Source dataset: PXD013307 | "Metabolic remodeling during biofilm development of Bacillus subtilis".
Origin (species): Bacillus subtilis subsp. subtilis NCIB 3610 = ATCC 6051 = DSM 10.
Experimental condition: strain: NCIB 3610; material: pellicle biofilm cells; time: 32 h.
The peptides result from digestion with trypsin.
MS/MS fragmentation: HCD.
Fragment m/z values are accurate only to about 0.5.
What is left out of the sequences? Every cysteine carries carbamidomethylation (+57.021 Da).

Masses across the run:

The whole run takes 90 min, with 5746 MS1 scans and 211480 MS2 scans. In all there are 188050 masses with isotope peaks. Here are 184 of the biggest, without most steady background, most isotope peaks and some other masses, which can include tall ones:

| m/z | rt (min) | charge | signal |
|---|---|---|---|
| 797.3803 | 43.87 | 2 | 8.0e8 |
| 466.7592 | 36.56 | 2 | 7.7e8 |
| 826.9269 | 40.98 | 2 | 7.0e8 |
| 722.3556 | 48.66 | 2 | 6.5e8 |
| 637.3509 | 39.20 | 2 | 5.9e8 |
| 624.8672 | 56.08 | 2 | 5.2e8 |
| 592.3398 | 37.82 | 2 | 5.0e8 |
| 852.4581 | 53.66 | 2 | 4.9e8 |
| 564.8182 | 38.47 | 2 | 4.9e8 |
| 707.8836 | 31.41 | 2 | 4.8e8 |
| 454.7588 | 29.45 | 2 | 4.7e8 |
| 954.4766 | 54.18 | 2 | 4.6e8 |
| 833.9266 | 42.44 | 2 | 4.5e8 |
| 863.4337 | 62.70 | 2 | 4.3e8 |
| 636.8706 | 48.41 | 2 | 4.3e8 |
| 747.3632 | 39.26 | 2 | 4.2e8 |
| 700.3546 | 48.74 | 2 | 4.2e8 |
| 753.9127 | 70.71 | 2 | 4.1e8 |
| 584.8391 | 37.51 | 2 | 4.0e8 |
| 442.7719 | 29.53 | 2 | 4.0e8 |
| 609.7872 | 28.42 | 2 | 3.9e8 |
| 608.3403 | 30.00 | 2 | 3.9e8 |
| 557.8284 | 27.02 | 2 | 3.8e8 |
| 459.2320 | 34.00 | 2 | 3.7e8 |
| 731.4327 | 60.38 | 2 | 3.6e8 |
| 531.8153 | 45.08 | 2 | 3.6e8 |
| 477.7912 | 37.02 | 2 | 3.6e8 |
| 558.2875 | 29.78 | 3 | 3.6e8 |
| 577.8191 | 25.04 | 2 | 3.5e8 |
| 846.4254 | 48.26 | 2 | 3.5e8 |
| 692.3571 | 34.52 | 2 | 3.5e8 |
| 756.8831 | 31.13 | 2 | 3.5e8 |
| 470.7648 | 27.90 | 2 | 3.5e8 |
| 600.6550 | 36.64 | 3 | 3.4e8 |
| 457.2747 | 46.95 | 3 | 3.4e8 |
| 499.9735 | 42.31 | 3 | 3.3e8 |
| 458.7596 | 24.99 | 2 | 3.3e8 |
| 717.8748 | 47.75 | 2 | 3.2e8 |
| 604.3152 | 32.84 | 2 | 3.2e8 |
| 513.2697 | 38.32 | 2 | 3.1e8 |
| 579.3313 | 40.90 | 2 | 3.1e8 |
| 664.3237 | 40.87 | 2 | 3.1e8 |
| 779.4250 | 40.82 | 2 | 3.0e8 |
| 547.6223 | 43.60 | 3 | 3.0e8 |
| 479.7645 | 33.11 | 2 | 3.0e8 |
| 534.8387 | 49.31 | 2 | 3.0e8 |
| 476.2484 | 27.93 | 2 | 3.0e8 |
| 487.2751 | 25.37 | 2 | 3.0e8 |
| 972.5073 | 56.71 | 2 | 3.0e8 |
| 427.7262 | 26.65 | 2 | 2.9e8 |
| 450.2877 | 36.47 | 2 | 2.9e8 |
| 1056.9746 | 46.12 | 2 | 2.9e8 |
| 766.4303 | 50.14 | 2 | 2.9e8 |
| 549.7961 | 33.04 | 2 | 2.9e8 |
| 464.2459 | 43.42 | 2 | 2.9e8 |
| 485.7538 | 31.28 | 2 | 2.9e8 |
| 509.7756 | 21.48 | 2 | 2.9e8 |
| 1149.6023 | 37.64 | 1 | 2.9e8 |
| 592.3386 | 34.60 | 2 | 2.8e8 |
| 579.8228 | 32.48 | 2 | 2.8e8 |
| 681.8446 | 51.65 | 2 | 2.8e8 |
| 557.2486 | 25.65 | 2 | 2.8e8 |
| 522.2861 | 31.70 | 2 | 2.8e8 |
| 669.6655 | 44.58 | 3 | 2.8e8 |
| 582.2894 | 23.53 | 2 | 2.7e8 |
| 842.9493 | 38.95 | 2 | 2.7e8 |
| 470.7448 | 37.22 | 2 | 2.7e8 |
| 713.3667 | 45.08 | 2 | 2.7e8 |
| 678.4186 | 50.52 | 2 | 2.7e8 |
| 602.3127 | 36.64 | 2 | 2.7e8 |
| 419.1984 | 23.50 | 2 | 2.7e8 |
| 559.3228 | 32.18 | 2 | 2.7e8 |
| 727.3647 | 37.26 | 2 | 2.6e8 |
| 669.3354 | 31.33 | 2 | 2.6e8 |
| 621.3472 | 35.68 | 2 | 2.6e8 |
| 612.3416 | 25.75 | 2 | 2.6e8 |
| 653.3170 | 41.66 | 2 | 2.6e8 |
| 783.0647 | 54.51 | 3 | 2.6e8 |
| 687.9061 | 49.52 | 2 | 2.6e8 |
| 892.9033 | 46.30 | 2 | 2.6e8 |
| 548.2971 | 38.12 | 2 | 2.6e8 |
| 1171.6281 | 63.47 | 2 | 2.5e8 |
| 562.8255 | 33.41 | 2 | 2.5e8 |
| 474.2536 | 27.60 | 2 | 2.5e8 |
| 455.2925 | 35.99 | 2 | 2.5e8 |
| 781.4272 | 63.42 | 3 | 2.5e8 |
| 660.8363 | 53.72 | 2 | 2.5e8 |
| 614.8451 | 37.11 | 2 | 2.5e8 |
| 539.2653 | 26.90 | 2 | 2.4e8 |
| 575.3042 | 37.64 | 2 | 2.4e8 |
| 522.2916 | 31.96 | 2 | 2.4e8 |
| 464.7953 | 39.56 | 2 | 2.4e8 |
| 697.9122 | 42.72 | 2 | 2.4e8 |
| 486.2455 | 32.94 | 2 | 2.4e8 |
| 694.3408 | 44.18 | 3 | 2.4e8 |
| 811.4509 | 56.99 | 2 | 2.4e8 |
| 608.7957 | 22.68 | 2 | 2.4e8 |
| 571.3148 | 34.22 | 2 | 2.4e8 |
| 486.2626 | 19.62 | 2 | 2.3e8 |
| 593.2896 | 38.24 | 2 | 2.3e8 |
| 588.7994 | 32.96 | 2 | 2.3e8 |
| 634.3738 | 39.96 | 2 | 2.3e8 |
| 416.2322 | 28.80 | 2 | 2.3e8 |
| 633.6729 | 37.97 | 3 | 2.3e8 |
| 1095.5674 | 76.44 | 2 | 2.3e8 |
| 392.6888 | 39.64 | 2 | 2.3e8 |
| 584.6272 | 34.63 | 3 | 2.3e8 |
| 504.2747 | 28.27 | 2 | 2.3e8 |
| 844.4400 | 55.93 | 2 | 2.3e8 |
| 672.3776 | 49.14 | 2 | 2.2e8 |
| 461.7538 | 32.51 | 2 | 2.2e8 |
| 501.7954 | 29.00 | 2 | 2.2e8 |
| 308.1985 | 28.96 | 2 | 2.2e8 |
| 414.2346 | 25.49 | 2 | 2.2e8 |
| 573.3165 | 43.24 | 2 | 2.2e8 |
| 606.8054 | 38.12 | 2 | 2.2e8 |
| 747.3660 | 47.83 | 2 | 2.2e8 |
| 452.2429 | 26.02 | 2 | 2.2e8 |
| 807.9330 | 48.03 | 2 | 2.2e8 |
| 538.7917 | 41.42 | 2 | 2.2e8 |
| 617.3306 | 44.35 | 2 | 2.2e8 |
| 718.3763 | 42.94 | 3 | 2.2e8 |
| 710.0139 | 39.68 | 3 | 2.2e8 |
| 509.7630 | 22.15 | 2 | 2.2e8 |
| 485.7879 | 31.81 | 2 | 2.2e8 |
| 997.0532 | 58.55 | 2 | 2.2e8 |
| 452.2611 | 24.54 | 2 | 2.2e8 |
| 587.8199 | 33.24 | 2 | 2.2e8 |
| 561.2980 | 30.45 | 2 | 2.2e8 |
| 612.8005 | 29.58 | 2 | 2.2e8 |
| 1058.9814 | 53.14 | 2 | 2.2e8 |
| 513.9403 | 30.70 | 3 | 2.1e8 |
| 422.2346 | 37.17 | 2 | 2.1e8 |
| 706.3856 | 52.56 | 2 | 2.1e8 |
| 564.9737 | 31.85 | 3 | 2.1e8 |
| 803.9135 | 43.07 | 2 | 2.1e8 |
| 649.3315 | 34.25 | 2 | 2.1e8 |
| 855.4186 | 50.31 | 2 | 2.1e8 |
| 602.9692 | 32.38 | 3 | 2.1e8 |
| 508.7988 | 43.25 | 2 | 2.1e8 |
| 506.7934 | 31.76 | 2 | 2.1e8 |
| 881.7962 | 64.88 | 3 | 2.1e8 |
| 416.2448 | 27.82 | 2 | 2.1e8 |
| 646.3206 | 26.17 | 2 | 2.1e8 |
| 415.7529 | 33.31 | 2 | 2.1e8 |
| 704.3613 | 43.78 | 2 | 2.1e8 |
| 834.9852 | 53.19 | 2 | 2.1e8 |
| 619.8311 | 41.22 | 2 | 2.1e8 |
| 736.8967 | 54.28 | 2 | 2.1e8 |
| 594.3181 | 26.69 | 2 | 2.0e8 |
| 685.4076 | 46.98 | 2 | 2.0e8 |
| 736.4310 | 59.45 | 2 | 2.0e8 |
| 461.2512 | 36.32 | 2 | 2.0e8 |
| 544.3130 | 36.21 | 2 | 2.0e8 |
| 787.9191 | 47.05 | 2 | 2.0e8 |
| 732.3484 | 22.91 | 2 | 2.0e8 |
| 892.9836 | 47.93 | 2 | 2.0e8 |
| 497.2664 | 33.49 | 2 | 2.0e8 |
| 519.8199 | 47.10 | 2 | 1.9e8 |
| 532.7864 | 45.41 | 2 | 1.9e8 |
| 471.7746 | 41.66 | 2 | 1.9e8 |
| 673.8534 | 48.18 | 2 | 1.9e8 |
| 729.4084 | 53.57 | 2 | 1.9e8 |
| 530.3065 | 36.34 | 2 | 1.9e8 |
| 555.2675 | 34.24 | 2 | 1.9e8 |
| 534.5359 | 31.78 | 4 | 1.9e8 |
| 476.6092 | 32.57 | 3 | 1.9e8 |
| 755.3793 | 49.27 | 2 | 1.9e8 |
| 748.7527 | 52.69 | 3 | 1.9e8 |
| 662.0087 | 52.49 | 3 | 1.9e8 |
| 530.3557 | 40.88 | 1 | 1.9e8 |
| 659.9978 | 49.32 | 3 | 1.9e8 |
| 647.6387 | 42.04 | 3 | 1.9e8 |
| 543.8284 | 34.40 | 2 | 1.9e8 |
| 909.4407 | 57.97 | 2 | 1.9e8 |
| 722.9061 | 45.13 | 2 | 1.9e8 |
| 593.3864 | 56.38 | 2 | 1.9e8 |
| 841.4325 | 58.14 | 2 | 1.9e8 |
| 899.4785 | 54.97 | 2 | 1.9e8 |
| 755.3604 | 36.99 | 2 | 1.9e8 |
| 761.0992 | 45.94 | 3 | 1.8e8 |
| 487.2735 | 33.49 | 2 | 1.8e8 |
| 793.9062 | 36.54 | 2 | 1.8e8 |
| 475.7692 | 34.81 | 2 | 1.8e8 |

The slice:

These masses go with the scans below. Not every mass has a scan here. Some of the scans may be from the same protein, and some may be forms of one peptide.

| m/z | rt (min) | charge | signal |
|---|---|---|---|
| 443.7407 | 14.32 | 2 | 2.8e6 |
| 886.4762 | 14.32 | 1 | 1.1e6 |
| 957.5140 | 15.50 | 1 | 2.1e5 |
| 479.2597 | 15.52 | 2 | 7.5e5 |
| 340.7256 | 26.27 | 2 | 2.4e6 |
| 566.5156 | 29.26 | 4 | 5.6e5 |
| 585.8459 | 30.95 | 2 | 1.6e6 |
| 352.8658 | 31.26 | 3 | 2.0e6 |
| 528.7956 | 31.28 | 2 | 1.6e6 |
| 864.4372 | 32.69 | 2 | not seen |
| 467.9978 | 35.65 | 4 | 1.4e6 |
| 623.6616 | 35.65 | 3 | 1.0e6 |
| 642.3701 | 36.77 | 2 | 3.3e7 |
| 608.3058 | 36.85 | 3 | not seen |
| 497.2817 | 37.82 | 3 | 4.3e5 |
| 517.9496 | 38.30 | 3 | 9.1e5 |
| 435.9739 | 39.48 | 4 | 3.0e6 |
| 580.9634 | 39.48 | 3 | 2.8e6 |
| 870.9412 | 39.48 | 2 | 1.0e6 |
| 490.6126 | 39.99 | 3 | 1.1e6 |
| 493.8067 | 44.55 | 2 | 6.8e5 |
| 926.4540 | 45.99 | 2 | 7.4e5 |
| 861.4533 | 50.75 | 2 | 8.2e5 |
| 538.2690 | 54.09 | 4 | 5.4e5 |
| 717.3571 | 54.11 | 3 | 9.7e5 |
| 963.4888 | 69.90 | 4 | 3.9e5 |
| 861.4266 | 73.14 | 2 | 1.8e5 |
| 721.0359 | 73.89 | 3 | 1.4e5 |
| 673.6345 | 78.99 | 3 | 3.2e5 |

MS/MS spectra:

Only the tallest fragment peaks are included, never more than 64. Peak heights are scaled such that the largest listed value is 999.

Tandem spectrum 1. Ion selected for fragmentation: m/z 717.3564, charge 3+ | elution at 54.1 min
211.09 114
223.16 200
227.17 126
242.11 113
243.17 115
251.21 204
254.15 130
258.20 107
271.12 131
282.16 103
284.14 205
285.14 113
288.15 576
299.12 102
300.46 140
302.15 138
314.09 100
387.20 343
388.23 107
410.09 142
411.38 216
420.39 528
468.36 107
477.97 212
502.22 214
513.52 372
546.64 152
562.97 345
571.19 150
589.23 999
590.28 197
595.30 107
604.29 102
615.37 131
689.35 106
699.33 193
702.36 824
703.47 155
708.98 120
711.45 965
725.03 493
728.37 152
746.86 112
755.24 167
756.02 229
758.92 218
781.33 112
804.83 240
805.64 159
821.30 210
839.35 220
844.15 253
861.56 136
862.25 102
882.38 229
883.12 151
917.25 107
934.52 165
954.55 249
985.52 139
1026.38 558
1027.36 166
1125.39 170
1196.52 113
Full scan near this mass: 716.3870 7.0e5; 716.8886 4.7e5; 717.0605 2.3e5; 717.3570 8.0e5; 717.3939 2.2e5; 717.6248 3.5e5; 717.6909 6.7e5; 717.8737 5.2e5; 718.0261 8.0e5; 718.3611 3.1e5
Peaks accounted for:
- 288.15: y2
- 387.20: y3
- 502.22: y4
- 589.23: y5
- 702.36: y6
- 839.35: y7
- 420.39: y7²⁺
- 954.55: y8
- 513.52: y9²⁺
- 562.97: y10²⁺
- 1026.38: b8
- 1125.39: b9
- 1196.52: b10
- 725.03: b12²⁺
- 781.33: b13²⁺
- 882.38: b15²⁺
- 271.12: y2-NH3
- 711.45: precursor-H2O³⁺
- 388.23: y3 iso1
- 590.28: y5 iso1
- 703.47: y6 iso1
- 1027.36: b8 iso1
Leading candidate: YSFDRLEDVADHISDVLR
Match probability: 0.99
Source protein: DNA-binding transcriptional activator AdeR (adeR, P71073)

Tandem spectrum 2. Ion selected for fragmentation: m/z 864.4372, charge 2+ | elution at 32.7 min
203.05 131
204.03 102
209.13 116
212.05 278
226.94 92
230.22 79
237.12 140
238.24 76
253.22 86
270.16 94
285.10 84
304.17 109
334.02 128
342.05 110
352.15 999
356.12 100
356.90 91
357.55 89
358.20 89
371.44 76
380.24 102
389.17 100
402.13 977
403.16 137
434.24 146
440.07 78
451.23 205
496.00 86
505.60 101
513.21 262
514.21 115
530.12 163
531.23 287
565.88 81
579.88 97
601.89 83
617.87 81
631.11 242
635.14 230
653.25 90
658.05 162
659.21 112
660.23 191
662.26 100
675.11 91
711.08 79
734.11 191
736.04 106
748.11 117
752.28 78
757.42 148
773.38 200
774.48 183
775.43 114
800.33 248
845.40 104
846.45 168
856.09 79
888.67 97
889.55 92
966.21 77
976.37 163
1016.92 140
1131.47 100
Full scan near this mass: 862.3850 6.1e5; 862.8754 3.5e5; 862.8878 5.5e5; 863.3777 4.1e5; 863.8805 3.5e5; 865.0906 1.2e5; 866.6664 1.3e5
Peaks accounted for:
- 402.13: y4
- 530.12: y5
- 631.11: y6
- 845.40: y8
- 976.37: y9
- 757.42: y14²⁺
- 352.15: b3
- 451.23: b4
- 653.25: b6
- 752.28: b7
- 513.21: y5-NH3
- 334.02: b3-H2O
- 635.14: b6-H2O
- 734.11: b7-H2O
- 966.21: b9-H2O
- 403.16: y4 iso1
- 514.21: y5-NH3 iso1
Leading candidate: VDHVDSVMTITQPTGK
Match probability: 0.99
Source protein: Putative membrane protein YdgH (ydgH, P96706)

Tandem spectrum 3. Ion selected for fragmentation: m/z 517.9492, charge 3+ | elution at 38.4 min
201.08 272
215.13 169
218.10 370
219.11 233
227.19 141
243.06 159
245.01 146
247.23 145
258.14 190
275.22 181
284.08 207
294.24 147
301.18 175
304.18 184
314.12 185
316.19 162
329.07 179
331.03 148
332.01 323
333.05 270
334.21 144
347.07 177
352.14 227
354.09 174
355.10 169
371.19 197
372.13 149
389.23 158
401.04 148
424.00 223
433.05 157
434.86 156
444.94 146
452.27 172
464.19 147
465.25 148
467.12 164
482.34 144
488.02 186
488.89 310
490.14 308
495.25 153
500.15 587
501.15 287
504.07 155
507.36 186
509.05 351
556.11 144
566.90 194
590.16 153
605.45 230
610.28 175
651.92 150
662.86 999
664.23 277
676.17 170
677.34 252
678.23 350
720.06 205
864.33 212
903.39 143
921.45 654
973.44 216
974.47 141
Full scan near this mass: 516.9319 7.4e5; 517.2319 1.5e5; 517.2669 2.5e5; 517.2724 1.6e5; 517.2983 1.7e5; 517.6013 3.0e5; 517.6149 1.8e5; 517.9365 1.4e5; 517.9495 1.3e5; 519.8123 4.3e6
Peaks accounted for: no ion series assigned
Leading candidate: unassigned

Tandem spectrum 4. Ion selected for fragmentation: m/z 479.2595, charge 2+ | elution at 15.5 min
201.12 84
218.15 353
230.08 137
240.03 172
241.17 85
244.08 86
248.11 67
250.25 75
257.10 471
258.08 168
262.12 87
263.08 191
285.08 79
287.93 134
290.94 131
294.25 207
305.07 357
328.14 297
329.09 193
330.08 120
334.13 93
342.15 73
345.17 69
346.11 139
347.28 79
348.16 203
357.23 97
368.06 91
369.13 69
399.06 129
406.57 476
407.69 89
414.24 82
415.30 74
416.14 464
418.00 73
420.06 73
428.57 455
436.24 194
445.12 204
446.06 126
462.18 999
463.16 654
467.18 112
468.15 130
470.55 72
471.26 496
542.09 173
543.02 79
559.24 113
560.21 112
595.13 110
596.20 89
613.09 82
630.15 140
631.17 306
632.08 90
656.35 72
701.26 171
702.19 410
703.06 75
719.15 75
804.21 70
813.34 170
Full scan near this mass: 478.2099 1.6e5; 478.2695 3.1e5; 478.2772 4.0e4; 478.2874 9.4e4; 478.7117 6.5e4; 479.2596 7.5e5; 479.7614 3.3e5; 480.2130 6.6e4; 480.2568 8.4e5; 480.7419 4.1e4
Peaks accounted for:
- 218.15: y2
- 346.11: y3
- 445.12: y4
- 559.24: y5
- 630.15: y6
- 701.26: y7
- 257.10: b3
- 399.06: b5
- 201.12: y2-NH3
- 240.03: b3-NH3
- 595.13: b7-NH3
- 328.14: b4 or y3-H2O
Leading candidate: GAQAANVQKA
Match probability: 0.99
Source protein: Cold shock protein CspC (cspC, P39158)

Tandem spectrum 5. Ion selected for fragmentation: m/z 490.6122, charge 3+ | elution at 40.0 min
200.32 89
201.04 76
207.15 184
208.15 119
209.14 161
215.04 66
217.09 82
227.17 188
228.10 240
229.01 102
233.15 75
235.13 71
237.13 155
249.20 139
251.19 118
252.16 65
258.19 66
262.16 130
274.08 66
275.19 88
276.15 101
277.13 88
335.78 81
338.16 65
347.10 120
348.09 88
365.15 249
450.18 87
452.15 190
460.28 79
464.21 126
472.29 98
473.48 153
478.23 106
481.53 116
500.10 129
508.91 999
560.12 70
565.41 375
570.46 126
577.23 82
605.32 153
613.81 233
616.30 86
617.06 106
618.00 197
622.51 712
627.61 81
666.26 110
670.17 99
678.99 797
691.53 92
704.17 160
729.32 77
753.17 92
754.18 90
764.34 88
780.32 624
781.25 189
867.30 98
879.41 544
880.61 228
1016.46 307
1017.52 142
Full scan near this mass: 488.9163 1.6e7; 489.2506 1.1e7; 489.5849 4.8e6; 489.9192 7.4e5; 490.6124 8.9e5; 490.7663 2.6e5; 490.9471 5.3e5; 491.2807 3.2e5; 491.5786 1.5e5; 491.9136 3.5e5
Peaks accounted for:
- 338.16: y2
- 452.15: y3
- 666.26: y5
- 780.32: y6
- 879.41: y7
- 1016.46: y8
- 508.91: y8²⁺
- 565.41: y9²⁺
- 622.51: y10²⁺
- 678.99: y11²⁺
- 227.17: b2
- 209.14: b2-H2O
- 781.25: y6 iso1
- 1017.52: y8 iso1
Leading candidate: LLNIHVNTLNYR
Match probability: 0.99
Source protein: DNA-binding transcriptional activator AdeR (adeR, P71073)

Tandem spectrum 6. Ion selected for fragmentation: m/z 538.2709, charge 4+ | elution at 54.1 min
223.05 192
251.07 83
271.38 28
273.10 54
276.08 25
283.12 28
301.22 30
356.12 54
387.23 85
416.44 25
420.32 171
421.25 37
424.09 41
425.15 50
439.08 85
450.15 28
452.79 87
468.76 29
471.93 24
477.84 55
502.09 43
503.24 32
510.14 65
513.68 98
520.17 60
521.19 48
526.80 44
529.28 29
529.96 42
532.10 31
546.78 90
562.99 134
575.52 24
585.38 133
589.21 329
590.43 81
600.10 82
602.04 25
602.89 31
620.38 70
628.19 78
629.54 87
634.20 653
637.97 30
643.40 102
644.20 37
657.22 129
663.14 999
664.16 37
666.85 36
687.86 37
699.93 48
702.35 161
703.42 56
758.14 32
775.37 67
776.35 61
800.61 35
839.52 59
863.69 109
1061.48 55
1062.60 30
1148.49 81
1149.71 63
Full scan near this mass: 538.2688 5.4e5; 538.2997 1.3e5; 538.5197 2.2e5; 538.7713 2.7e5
Same neutral mass as scan 1, in a different charge state and at about the same time. Shared peaks include that scan's y3, y5, y6, y7, y7²⁺ and y10²⁺.
Peaks accounted for:
- 387.23: y3
- 589.21: y5
- 702.35: y6
- 839.52: y7
- 420.32: y7²⁺
- 562.99: y10²⁺
- 620.38: y11²⁺
- 546.78: y14³⁺
- 585.38: y15³⁺
- 634.20: y16³⁺
- 663.14: y17³⁺
- 251.07: b2
- 223.05: a2
- 513.68: b8²⁺ or y9²⁺
- 703.42: y6 iso1
Leading candidate: YSFDRLEDVADHISDVLR
Match probability: 0.99
Source protein: DNA-binding transcriptional activator AdeR (adeR, P71073)

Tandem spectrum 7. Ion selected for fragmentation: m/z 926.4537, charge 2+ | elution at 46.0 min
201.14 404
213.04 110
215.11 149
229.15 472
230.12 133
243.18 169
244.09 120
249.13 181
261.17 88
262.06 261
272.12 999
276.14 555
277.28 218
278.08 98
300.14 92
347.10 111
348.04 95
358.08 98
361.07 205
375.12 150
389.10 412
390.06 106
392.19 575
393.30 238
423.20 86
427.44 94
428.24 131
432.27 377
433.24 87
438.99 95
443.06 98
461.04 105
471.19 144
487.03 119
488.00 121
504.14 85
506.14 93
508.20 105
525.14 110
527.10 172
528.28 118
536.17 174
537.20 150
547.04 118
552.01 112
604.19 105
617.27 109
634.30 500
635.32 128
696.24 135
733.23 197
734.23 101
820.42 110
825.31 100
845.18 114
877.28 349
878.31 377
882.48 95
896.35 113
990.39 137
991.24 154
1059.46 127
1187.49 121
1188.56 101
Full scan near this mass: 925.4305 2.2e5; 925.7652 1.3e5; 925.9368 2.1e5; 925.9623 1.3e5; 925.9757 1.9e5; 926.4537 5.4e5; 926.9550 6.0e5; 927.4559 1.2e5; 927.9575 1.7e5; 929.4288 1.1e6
Peaks accounted for:
- 262.06: y2
- 375.12: y3
- 432.27: y4
- 547.04: y5
- 634.30: y6
- 733.23: y7
- 820.42: y8
- 877.28: y9
- 990.39: y10
- 229.15: b2
- 392.19: b3
- 358.08: y3-NH3
- 845.18: b7-NH3
- 201.14: a2
- 617.27: y6-NH3 or y12²⁺
- 433.24: y4 iso1
- 635.32: y6 iso1
Leading candidate: DLYIDNQLGSVSDGLDK
Match probability: 0.99
Source protein: Putative membrane protein YdgH (ydgH, P96706)

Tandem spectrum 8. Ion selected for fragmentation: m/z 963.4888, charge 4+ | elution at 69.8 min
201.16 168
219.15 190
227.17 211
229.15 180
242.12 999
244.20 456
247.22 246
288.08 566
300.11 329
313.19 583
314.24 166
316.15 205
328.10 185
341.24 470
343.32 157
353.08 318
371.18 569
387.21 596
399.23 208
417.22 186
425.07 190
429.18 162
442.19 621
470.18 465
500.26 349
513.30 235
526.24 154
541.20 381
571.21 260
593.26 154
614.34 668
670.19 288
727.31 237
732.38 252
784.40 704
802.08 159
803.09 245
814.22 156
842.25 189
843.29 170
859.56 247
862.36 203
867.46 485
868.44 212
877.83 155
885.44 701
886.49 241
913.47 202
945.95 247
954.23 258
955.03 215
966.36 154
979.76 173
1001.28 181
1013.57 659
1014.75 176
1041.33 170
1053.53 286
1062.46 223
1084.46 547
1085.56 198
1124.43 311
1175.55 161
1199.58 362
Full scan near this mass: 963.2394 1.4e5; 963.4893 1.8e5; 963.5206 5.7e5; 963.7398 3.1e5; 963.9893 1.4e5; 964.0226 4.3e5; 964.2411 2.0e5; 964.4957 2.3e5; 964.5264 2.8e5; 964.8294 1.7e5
Peaks accounted for: no ion series assigned
Leading candidate: unknown

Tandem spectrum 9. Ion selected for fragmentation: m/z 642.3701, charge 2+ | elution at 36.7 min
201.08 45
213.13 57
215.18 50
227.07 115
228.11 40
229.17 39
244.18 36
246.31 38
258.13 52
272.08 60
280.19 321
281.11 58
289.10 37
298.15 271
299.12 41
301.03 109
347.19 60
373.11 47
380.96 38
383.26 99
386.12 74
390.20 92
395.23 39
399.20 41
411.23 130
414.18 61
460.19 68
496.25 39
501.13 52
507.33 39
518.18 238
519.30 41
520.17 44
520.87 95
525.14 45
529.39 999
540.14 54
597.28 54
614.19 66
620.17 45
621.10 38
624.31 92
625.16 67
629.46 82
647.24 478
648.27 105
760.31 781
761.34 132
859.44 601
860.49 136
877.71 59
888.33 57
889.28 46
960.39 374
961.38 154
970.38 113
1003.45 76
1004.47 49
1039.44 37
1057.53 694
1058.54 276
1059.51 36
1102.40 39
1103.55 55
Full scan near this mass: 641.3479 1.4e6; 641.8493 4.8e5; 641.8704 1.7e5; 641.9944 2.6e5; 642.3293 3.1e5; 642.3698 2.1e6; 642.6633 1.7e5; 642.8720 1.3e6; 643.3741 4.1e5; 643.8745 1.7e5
Peaks accounted for: no ion series assigned
Leading candidate: unknown

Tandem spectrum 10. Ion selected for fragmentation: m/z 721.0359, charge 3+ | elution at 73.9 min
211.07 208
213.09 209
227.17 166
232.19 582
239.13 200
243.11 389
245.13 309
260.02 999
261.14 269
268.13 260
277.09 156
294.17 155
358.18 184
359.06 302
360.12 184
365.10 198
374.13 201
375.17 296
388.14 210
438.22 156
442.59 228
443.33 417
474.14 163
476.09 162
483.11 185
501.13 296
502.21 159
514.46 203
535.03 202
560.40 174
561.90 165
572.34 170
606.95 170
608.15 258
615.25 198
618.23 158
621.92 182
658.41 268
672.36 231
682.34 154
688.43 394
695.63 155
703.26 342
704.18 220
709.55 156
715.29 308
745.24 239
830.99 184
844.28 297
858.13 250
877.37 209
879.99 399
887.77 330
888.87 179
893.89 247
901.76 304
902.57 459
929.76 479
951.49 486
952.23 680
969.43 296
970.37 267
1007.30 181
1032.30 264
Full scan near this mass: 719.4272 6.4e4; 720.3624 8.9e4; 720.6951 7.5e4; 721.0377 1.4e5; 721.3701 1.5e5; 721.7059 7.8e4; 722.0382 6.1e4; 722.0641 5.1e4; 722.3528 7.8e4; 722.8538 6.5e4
Peaks accounted for: no ion series assigned
Leading candidate: unassigned

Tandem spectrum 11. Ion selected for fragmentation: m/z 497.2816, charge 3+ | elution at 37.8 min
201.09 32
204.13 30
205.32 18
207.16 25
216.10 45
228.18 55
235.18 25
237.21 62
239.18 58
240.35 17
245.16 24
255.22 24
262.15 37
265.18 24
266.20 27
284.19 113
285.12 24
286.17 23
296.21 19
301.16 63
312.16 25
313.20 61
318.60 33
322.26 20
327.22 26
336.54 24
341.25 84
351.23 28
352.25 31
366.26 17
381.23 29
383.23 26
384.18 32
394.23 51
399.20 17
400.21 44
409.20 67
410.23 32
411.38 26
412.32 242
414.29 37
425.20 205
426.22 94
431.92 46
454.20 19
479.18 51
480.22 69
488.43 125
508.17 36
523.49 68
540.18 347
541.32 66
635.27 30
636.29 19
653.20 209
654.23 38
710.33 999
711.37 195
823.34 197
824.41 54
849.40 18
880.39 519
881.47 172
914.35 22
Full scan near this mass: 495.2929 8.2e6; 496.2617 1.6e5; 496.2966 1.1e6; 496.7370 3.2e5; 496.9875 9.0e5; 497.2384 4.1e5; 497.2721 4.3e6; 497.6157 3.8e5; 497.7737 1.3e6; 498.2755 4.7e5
Peaks accounted for:
- 635.27: y6
- 849.40: y8
- 425.20: y8²⁺
- 284.19: y8³⁺
- 523.49: y10²⁺
- 201.09: b2
Leading candidate: TVLMPVTITGSDKK
Match probability: 0.90
Source protein: Putative membrane protein YdgH (ydgH, P96706)

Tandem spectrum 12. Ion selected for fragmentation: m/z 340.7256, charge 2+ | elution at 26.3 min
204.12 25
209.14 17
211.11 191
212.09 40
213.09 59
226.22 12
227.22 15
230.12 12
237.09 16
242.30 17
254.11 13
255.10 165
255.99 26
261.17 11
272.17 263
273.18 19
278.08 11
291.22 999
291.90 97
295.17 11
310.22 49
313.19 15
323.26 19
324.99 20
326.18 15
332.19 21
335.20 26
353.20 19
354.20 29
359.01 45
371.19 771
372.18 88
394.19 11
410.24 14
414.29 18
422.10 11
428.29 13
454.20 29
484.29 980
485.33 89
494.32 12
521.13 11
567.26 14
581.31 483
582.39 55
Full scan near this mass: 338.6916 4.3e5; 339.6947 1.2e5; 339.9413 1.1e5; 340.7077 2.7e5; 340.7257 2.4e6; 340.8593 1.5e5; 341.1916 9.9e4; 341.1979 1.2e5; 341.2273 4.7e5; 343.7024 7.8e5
Peaks accounted for: no ion series assigned
Leading candidate: no reliable match

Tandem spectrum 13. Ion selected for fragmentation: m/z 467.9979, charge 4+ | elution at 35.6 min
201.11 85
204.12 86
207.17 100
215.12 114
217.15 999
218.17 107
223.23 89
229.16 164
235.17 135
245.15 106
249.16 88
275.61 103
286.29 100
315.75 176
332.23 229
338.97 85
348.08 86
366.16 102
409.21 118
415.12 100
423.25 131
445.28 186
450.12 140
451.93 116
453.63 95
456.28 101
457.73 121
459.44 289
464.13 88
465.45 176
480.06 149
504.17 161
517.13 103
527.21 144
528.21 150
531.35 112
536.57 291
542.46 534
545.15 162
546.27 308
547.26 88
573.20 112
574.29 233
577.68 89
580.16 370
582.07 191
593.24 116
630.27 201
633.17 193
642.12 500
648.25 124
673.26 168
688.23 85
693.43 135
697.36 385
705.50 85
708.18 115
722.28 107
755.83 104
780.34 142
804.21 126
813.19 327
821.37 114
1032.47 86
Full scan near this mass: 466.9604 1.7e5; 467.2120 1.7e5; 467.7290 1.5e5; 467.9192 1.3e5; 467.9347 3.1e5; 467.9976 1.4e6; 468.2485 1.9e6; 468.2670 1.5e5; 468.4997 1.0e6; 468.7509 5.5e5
Peaks accounted for:
- 332.23: y3
- 445.28: y4
- 546.27: y5
- 693.43: y6
- 780.34: y7
- 1032.47: y9
- 517.13: y9²⁺
- 573.20: y10²⁺
- 642.12: y11²⁺
- 813.19: y14²⁺
- 542.46: y14³⁺
- 580.16: y15³⁺
- 245.15: b2
- 545.15: b9²⁺
- 217.15: a2
- 547.26: y5 iso1
Leading candidate: MIDVQHIDHSFTIGKK
Match probability: 0.99
Source protein: ABC transporter ATP-binding protein YtrE (ytrE, O34392)

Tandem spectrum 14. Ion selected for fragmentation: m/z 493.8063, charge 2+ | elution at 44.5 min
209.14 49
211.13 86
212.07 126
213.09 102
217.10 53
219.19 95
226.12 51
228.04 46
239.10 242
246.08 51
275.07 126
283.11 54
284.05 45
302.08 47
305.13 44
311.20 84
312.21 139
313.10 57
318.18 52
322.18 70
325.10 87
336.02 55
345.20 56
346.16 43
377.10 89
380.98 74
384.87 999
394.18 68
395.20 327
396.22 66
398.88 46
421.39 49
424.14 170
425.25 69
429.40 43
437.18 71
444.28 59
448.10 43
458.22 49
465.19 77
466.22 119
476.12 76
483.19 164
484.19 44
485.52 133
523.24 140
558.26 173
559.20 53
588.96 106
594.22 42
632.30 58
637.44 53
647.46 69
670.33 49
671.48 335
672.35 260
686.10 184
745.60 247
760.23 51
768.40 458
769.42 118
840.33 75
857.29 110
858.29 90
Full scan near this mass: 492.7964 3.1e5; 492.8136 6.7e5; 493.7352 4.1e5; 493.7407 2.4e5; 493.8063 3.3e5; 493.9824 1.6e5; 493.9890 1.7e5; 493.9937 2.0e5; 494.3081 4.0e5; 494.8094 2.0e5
Peaks accounted for:
- 246.08: y2
- 345.20: y3
- 444.28: y4
- 558.26: y5
- 671.48: y6
- 768.40: y7
- 384.87: y7²⁺
- 219.19: b2
- 429.40: b4
- 840.33: b8
- 559.20: y5 iso1
- 769.42: y7 iso1
Leading candidate: AFPINVVVK
Match probability: 0.99
Source protein: Putative membrane protein YdgH (ydgH, P96706)

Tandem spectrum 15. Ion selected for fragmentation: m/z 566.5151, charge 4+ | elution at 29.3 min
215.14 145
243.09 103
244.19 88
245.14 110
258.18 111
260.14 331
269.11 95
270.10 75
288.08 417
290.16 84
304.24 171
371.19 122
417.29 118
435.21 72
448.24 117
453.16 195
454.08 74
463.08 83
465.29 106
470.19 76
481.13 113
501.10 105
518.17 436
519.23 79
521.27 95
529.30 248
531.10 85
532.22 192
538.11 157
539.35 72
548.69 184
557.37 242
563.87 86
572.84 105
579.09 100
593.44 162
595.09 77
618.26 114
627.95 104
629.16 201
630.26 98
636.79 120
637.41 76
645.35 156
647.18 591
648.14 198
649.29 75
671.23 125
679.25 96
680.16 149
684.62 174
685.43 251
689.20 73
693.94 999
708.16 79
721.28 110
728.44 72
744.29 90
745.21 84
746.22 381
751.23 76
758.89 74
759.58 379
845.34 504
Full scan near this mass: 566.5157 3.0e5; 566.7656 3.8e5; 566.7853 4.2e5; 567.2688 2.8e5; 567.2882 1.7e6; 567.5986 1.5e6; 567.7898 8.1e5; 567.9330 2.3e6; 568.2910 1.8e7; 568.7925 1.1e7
Peaks accounted for:
- 304.24: y2
- 417.29: y3
- 518.17: y4
- 647.18: y5
- 746.22: y6
- 243.09: b2
- 371.19: b3
- 529.30: b8²⁺
- 593.44: b9²⁺
- 636.79: b10²⁺
- 693.94: b11²⁺
- 759.58: b12²⁺
- 728.44: y6-H2O
- 215.14: a2
- 519.23: y4 iso1
- 648.14: y5 iso1
Leading candidate: LEQYDRDHQSNMVETLER
Match probability: 0.99
Source protein: DNA-binding transcriptional activator AdeR (adeR, P71073)

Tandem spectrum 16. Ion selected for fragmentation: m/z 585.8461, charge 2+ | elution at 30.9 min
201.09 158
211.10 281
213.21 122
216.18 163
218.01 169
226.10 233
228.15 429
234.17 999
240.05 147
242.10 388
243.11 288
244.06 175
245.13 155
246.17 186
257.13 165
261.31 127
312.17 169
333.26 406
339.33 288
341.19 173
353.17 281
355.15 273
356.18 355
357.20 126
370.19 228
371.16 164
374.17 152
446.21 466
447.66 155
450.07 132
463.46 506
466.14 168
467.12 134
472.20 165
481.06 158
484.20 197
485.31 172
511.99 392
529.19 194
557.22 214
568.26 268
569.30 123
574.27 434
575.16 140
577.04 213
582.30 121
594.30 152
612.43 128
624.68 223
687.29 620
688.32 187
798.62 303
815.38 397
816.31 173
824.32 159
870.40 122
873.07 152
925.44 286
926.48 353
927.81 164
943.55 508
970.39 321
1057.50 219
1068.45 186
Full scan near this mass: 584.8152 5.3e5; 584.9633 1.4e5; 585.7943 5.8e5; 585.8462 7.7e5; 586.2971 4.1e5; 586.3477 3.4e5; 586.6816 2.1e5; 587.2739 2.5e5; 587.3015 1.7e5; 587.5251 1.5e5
Peaks accounted for:
- 234.17: y2
- 333.26: y3
- 446.21: y4
- 574.27: y5
- 687.29: y6
- 815.38: y7
- 943.55: y8
- 1057.50: y9
- 228.15: b2
- 356.18: b3
- 484.20: b4
- 216.18: y2-H2O
- 211.10: b2-NH3
- 466.14: b4-H2O
- 577.04: precursor-H2O²⁺
- 357.20: b3 iso1
- 575.16: y5 iso1
- 688.32: y6 iso1
- 816.31: y7 iso1
Leading candidate: INQQLQLVSK
Match probability: 0.99
Source protein: Putative membrane protein YdgH (ydgH, P96706)

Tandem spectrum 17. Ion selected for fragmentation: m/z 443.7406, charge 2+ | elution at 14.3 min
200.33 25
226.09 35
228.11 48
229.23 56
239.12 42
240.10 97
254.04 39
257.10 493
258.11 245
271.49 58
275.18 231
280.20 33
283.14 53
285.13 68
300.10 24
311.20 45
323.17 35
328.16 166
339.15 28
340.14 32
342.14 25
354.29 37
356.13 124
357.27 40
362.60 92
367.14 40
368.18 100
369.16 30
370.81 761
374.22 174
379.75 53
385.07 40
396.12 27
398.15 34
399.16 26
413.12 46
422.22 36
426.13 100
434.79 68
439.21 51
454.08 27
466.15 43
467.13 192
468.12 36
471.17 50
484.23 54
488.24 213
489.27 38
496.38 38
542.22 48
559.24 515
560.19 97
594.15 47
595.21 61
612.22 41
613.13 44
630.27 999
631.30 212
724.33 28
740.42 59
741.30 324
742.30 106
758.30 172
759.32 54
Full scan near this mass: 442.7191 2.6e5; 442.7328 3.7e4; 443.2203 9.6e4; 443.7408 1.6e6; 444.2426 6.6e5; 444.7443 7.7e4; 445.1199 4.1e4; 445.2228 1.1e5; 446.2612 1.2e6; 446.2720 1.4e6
Compared with scan 4, the neutral mass is about 71.04 Da lighter. Shared peaks include that scan's b3. Moved by the same mass: scan 4's b5 to 328.16 (b4 here), y3 to 275.18 (y2 here), y4 to 374.22 (y3 here), y5 to 488.24 (y4 here), y6 to 559.24 (y5 here).
Peaks accounted for:
- 275.18: y2
- 374.22: y3
- 488.24: y4
- 559.24: y5
- 630.27: y6
- 758.30: y7
- 257.10: b3
- 328.16: b4
- 612.22: b7
- 356.13: y3-H2O
- 542.22: y5-NH3
- 239.12: b3-H2O
- 240.10: b3-NH3
- 311.20: b4-NH3
- 489.27: y4 iso1
- 560.19: y5 iso1
- 631.30: y6 iso1
- 759.32: y7 iso1
Leading candidate: GAQAANVQK
Match probability: 0.99
Source protein: Cold shock protein CspC (cspC, P39158)

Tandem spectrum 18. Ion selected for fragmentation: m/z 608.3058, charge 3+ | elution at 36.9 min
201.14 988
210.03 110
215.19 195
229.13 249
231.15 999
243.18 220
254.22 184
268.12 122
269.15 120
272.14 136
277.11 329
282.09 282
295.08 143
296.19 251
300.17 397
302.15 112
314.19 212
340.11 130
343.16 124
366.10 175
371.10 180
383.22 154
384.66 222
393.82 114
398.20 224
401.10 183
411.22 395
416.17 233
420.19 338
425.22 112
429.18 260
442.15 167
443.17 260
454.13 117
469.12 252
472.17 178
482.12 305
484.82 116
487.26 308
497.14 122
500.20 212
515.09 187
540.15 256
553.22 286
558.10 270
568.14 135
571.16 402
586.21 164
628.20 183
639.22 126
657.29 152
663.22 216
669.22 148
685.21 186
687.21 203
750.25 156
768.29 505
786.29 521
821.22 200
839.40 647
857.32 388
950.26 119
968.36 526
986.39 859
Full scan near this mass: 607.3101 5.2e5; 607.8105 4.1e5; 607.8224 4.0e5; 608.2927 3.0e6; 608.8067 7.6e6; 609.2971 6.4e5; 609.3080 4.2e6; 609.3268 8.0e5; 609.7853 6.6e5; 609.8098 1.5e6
Peaks accounted for: no ion series assigned
Leading candidate: no peptide assigned

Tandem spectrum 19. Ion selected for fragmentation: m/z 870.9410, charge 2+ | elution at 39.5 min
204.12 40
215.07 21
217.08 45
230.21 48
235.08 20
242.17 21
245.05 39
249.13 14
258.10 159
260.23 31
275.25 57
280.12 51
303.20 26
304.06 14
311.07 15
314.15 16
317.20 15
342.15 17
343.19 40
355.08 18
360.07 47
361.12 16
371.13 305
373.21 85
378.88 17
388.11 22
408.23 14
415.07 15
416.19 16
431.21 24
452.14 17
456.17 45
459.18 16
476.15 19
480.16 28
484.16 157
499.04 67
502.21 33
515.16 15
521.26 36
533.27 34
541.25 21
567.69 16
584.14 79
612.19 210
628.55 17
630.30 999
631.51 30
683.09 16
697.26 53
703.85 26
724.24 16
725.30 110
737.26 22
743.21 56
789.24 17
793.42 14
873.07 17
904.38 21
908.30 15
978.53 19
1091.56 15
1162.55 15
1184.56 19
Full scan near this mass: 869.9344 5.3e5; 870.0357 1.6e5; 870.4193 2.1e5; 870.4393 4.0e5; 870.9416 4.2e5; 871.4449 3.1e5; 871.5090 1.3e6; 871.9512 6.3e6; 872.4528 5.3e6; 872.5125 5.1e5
Relative to scan 13, this peptide measures about 128.10 Da lighter. Recurring here: scan 13's b2. Moved by the same mass: that scan's y3 to 204.12 (y2 here), y9 to 904.38 (y8 here).
Peaks accounted for:
- 204.12: y2
- 904.38: y8
- 245.05: b2
- 360.07: b3
- 217.08: a2
- 431.21: a4
- 361.12: b3 iso1
Leading candidate: MIDVQHIDHSFTIGK
Match probability: 0.90
Source protein: ABC transporter ATP-binding protein YtrE (ytrE, O34392)

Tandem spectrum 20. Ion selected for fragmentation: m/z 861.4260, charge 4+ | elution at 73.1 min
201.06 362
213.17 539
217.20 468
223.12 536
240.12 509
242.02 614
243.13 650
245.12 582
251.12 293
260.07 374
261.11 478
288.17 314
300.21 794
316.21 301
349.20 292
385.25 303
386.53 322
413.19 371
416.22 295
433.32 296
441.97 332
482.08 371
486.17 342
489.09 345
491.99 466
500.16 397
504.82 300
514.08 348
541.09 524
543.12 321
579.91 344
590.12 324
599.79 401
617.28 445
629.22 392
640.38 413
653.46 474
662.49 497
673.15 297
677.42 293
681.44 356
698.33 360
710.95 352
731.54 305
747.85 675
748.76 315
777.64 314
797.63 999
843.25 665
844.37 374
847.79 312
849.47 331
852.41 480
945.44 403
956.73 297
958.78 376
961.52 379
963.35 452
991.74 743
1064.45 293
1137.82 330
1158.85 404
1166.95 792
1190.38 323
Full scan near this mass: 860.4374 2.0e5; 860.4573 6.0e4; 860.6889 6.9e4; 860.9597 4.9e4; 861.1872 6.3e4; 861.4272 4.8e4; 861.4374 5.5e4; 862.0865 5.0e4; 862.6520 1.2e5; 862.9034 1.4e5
Peaks accounted for: no ion series assigned
Leading candidate: not identified

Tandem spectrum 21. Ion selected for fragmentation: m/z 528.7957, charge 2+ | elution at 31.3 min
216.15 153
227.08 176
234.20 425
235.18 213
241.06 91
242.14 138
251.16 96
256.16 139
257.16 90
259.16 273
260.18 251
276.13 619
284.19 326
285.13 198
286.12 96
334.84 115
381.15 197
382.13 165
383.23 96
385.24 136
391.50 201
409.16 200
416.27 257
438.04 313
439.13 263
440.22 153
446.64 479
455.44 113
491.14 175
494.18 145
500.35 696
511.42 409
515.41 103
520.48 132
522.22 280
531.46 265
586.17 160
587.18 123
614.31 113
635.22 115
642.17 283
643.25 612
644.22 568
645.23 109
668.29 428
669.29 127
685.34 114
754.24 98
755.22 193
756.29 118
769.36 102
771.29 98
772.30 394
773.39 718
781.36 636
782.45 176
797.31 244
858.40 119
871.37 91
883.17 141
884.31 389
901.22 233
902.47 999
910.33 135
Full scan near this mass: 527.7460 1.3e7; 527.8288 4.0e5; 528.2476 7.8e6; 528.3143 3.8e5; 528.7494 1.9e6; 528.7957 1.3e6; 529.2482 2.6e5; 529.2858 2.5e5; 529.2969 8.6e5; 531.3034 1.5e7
Peaks accounted for:
- 416.27: y4
- 531.46: y5
- 668.29: y6
- 334.84: y6²⁺
- 781.36: y7
- 455.44: y8²⁺
- 276.13: b2
- 797.31: b7
- 910.33: b8
- 242.14: y2-H2O
- 259.16: b2-NH3
- 669.29: y6 iso1
- 782.45: y7 iso1
Leading candidate: FQLHDGVLK
Match probability: 0.99
Source protein: ABC transporter ATP-binding protein YtrE (ytrE, O34392)

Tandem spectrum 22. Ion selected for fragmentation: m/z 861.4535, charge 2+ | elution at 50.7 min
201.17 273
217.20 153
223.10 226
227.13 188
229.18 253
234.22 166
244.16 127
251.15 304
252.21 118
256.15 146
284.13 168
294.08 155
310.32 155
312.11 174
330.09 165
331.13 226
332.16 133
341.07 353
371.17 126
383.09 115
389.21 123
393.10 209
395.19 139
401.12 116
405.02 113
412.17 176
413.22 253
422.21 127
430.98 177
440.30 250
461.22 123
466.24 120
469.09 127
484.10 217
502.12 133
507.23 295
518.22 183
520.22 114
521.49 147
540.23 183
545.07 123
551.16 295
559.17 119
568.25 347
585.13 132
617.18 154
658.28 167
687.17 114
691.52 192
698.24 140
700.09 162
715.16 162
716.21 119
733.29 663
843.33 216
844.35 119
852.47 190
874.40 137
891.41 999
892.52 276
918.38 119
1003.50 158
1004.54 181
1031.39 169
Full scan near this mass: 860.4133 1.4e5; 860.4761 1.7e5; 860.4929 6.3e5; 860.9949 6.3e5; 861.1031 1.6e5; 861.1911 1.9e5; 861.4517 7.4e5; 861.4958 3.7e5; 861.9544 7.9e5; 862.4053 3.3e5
Peaks accounted for:
- 234.22: y2
- 461.22: y4
- 518.22: y5
- 891.41: y8
- 1004.54: y9
- 229.18: b2
- 330.09: b3
- 502.12: b5
- 617.18: b6
- 874.40: y8-NH3
- 312.11: b3-H2O
- 413.22: b4-H2O
- 484.10: b5-H2O
- 852.47: precursor-H2O²⁺
- 892.52: y8 iso1
Leading candidate: DLTTADTIPYLGNISK
Match probability: 0.99
Source protein: Putative membrane protein YdgH (ydgH, P96706)

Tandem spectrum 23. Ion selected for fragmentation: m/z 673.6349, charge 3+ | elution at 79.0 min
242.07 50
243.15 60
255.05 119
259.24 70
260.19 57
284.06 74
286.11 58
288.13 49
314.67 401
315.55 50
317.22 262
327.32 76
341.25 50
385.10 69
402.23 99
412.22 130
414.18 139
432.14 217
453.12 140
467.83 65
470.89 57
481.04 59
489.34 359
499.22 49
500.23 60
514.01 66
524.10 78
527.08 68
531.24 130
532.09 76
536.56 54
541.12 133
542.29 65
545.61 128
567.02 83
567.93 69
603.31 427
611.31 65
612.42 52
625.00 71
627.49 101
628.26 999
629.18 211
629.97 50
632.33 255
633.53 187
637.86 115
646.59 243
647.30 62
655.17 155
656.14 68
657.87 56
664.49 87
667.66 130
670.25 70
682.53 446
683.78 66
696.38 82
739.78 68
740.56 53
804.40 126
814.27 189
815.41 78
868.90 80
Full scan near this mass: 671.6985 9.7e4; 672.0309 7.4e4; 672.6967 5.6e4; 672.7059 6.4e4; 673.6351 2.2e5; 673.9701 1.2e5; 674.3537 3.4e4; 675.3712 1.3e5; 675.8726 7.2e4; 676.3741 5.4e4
Peaks accounted for: no ion series assigned
Leading candidate: not identified

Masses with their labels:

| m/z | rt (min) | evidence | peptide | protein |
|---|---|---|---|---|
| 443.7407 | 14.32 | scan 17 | GAQAANVQK | cspC |
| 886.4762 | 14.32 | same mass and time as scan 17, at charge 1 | GAQAANVQK | cspC |
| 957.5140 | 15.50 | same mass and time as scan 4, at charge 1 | GAQAANVQKA | cspC |
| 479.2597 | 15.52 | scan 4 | GAQAANVQKA | cspC |
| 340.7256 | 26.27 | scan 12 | unknown | - |
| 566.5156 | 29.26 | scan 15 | LEQYDRDHQSNMVETLER | adeR |
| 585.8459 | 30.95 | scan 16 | INQQLQLVSK | ydgH |
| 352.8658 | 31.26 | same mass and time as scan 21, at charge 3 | FQLHDGVLK | ytrE |
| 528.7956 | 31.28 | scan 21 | FQLHDGVLK | ytrE |
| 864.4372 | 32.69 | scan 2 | VDHVDSVMTITQPTGK | ydgH |
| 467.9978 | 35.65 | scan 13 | MIDVQHIDHSFTIGKK | ytrE |
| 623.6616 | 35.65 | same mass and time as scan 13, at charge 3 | MIDVQHIDHSFTIGKK | ytrE |
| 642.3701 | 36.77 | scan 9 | unknown | - |
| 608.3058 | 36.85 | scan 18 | unknown | - |
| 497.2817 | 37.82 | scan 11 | TVLMPVTITGSDKK | ydgH |
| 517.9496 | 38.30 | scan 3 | unknown | - |
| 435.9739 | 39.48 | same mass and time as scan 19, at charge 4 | MIDVQHIDHSFTIGK | ytrE |
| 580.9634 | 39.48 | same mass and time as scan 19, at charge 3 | MIDVQHIDHSFTIGK | ytrE |
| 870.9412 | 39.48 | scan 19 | MIDVQHIDHSFTIGK | ytrE |
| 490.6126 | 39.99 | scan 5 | LLNIHVNTLNYR | adeR |
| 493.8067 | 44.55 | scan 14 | AFPINVVVK | ydgH |
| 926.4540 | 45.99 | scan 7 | DLYIDNQLGSVSDGLDK | ydgH |
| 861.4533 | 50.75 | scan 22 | DLTTADTIPYLGNISK | ydgH |
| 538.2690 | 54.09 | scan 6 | YSFDRLEDVADHISDVLR | adeR |
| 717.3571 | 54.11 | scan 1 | YSFDRLEDVADHISDVLR | adeR |
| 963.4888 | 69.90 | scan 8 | unknown | - |
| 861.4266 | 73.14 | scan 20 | unknown | - |
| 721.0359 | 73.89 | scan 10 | unknown | - |
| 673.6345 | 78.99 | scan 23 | unknown | - |

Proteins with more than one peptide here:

- Scans 1, 5, 6 and 15: 3 peptides of DNA-binding transcriptional activator AdeR (adeR, P71073). These scans cover residues 23-40, 348-365 and 379-390 of its 422 residues.
- Scans 2, 7, 11, 14, 16 and 22: 6 peptides of Putative membrane protein YdgH (ydgH, P96706). These scans cover residues 119-132, 409-417, 421-436, 441-456, 460-476 and 524-533 of its 885 residues.
- Scans 4 and 17: 2 peptides of Cold shock protein CspC (cspC, P39158). These scans cover residues 57-66 of its 66 residues.
- Scans 13, 19 and 21: 3 peptides of ABC transporter ATP-binding protein YtrE (ytrE, O34392). These scans cover residues 1-16 and 216-224 of its 231 residues.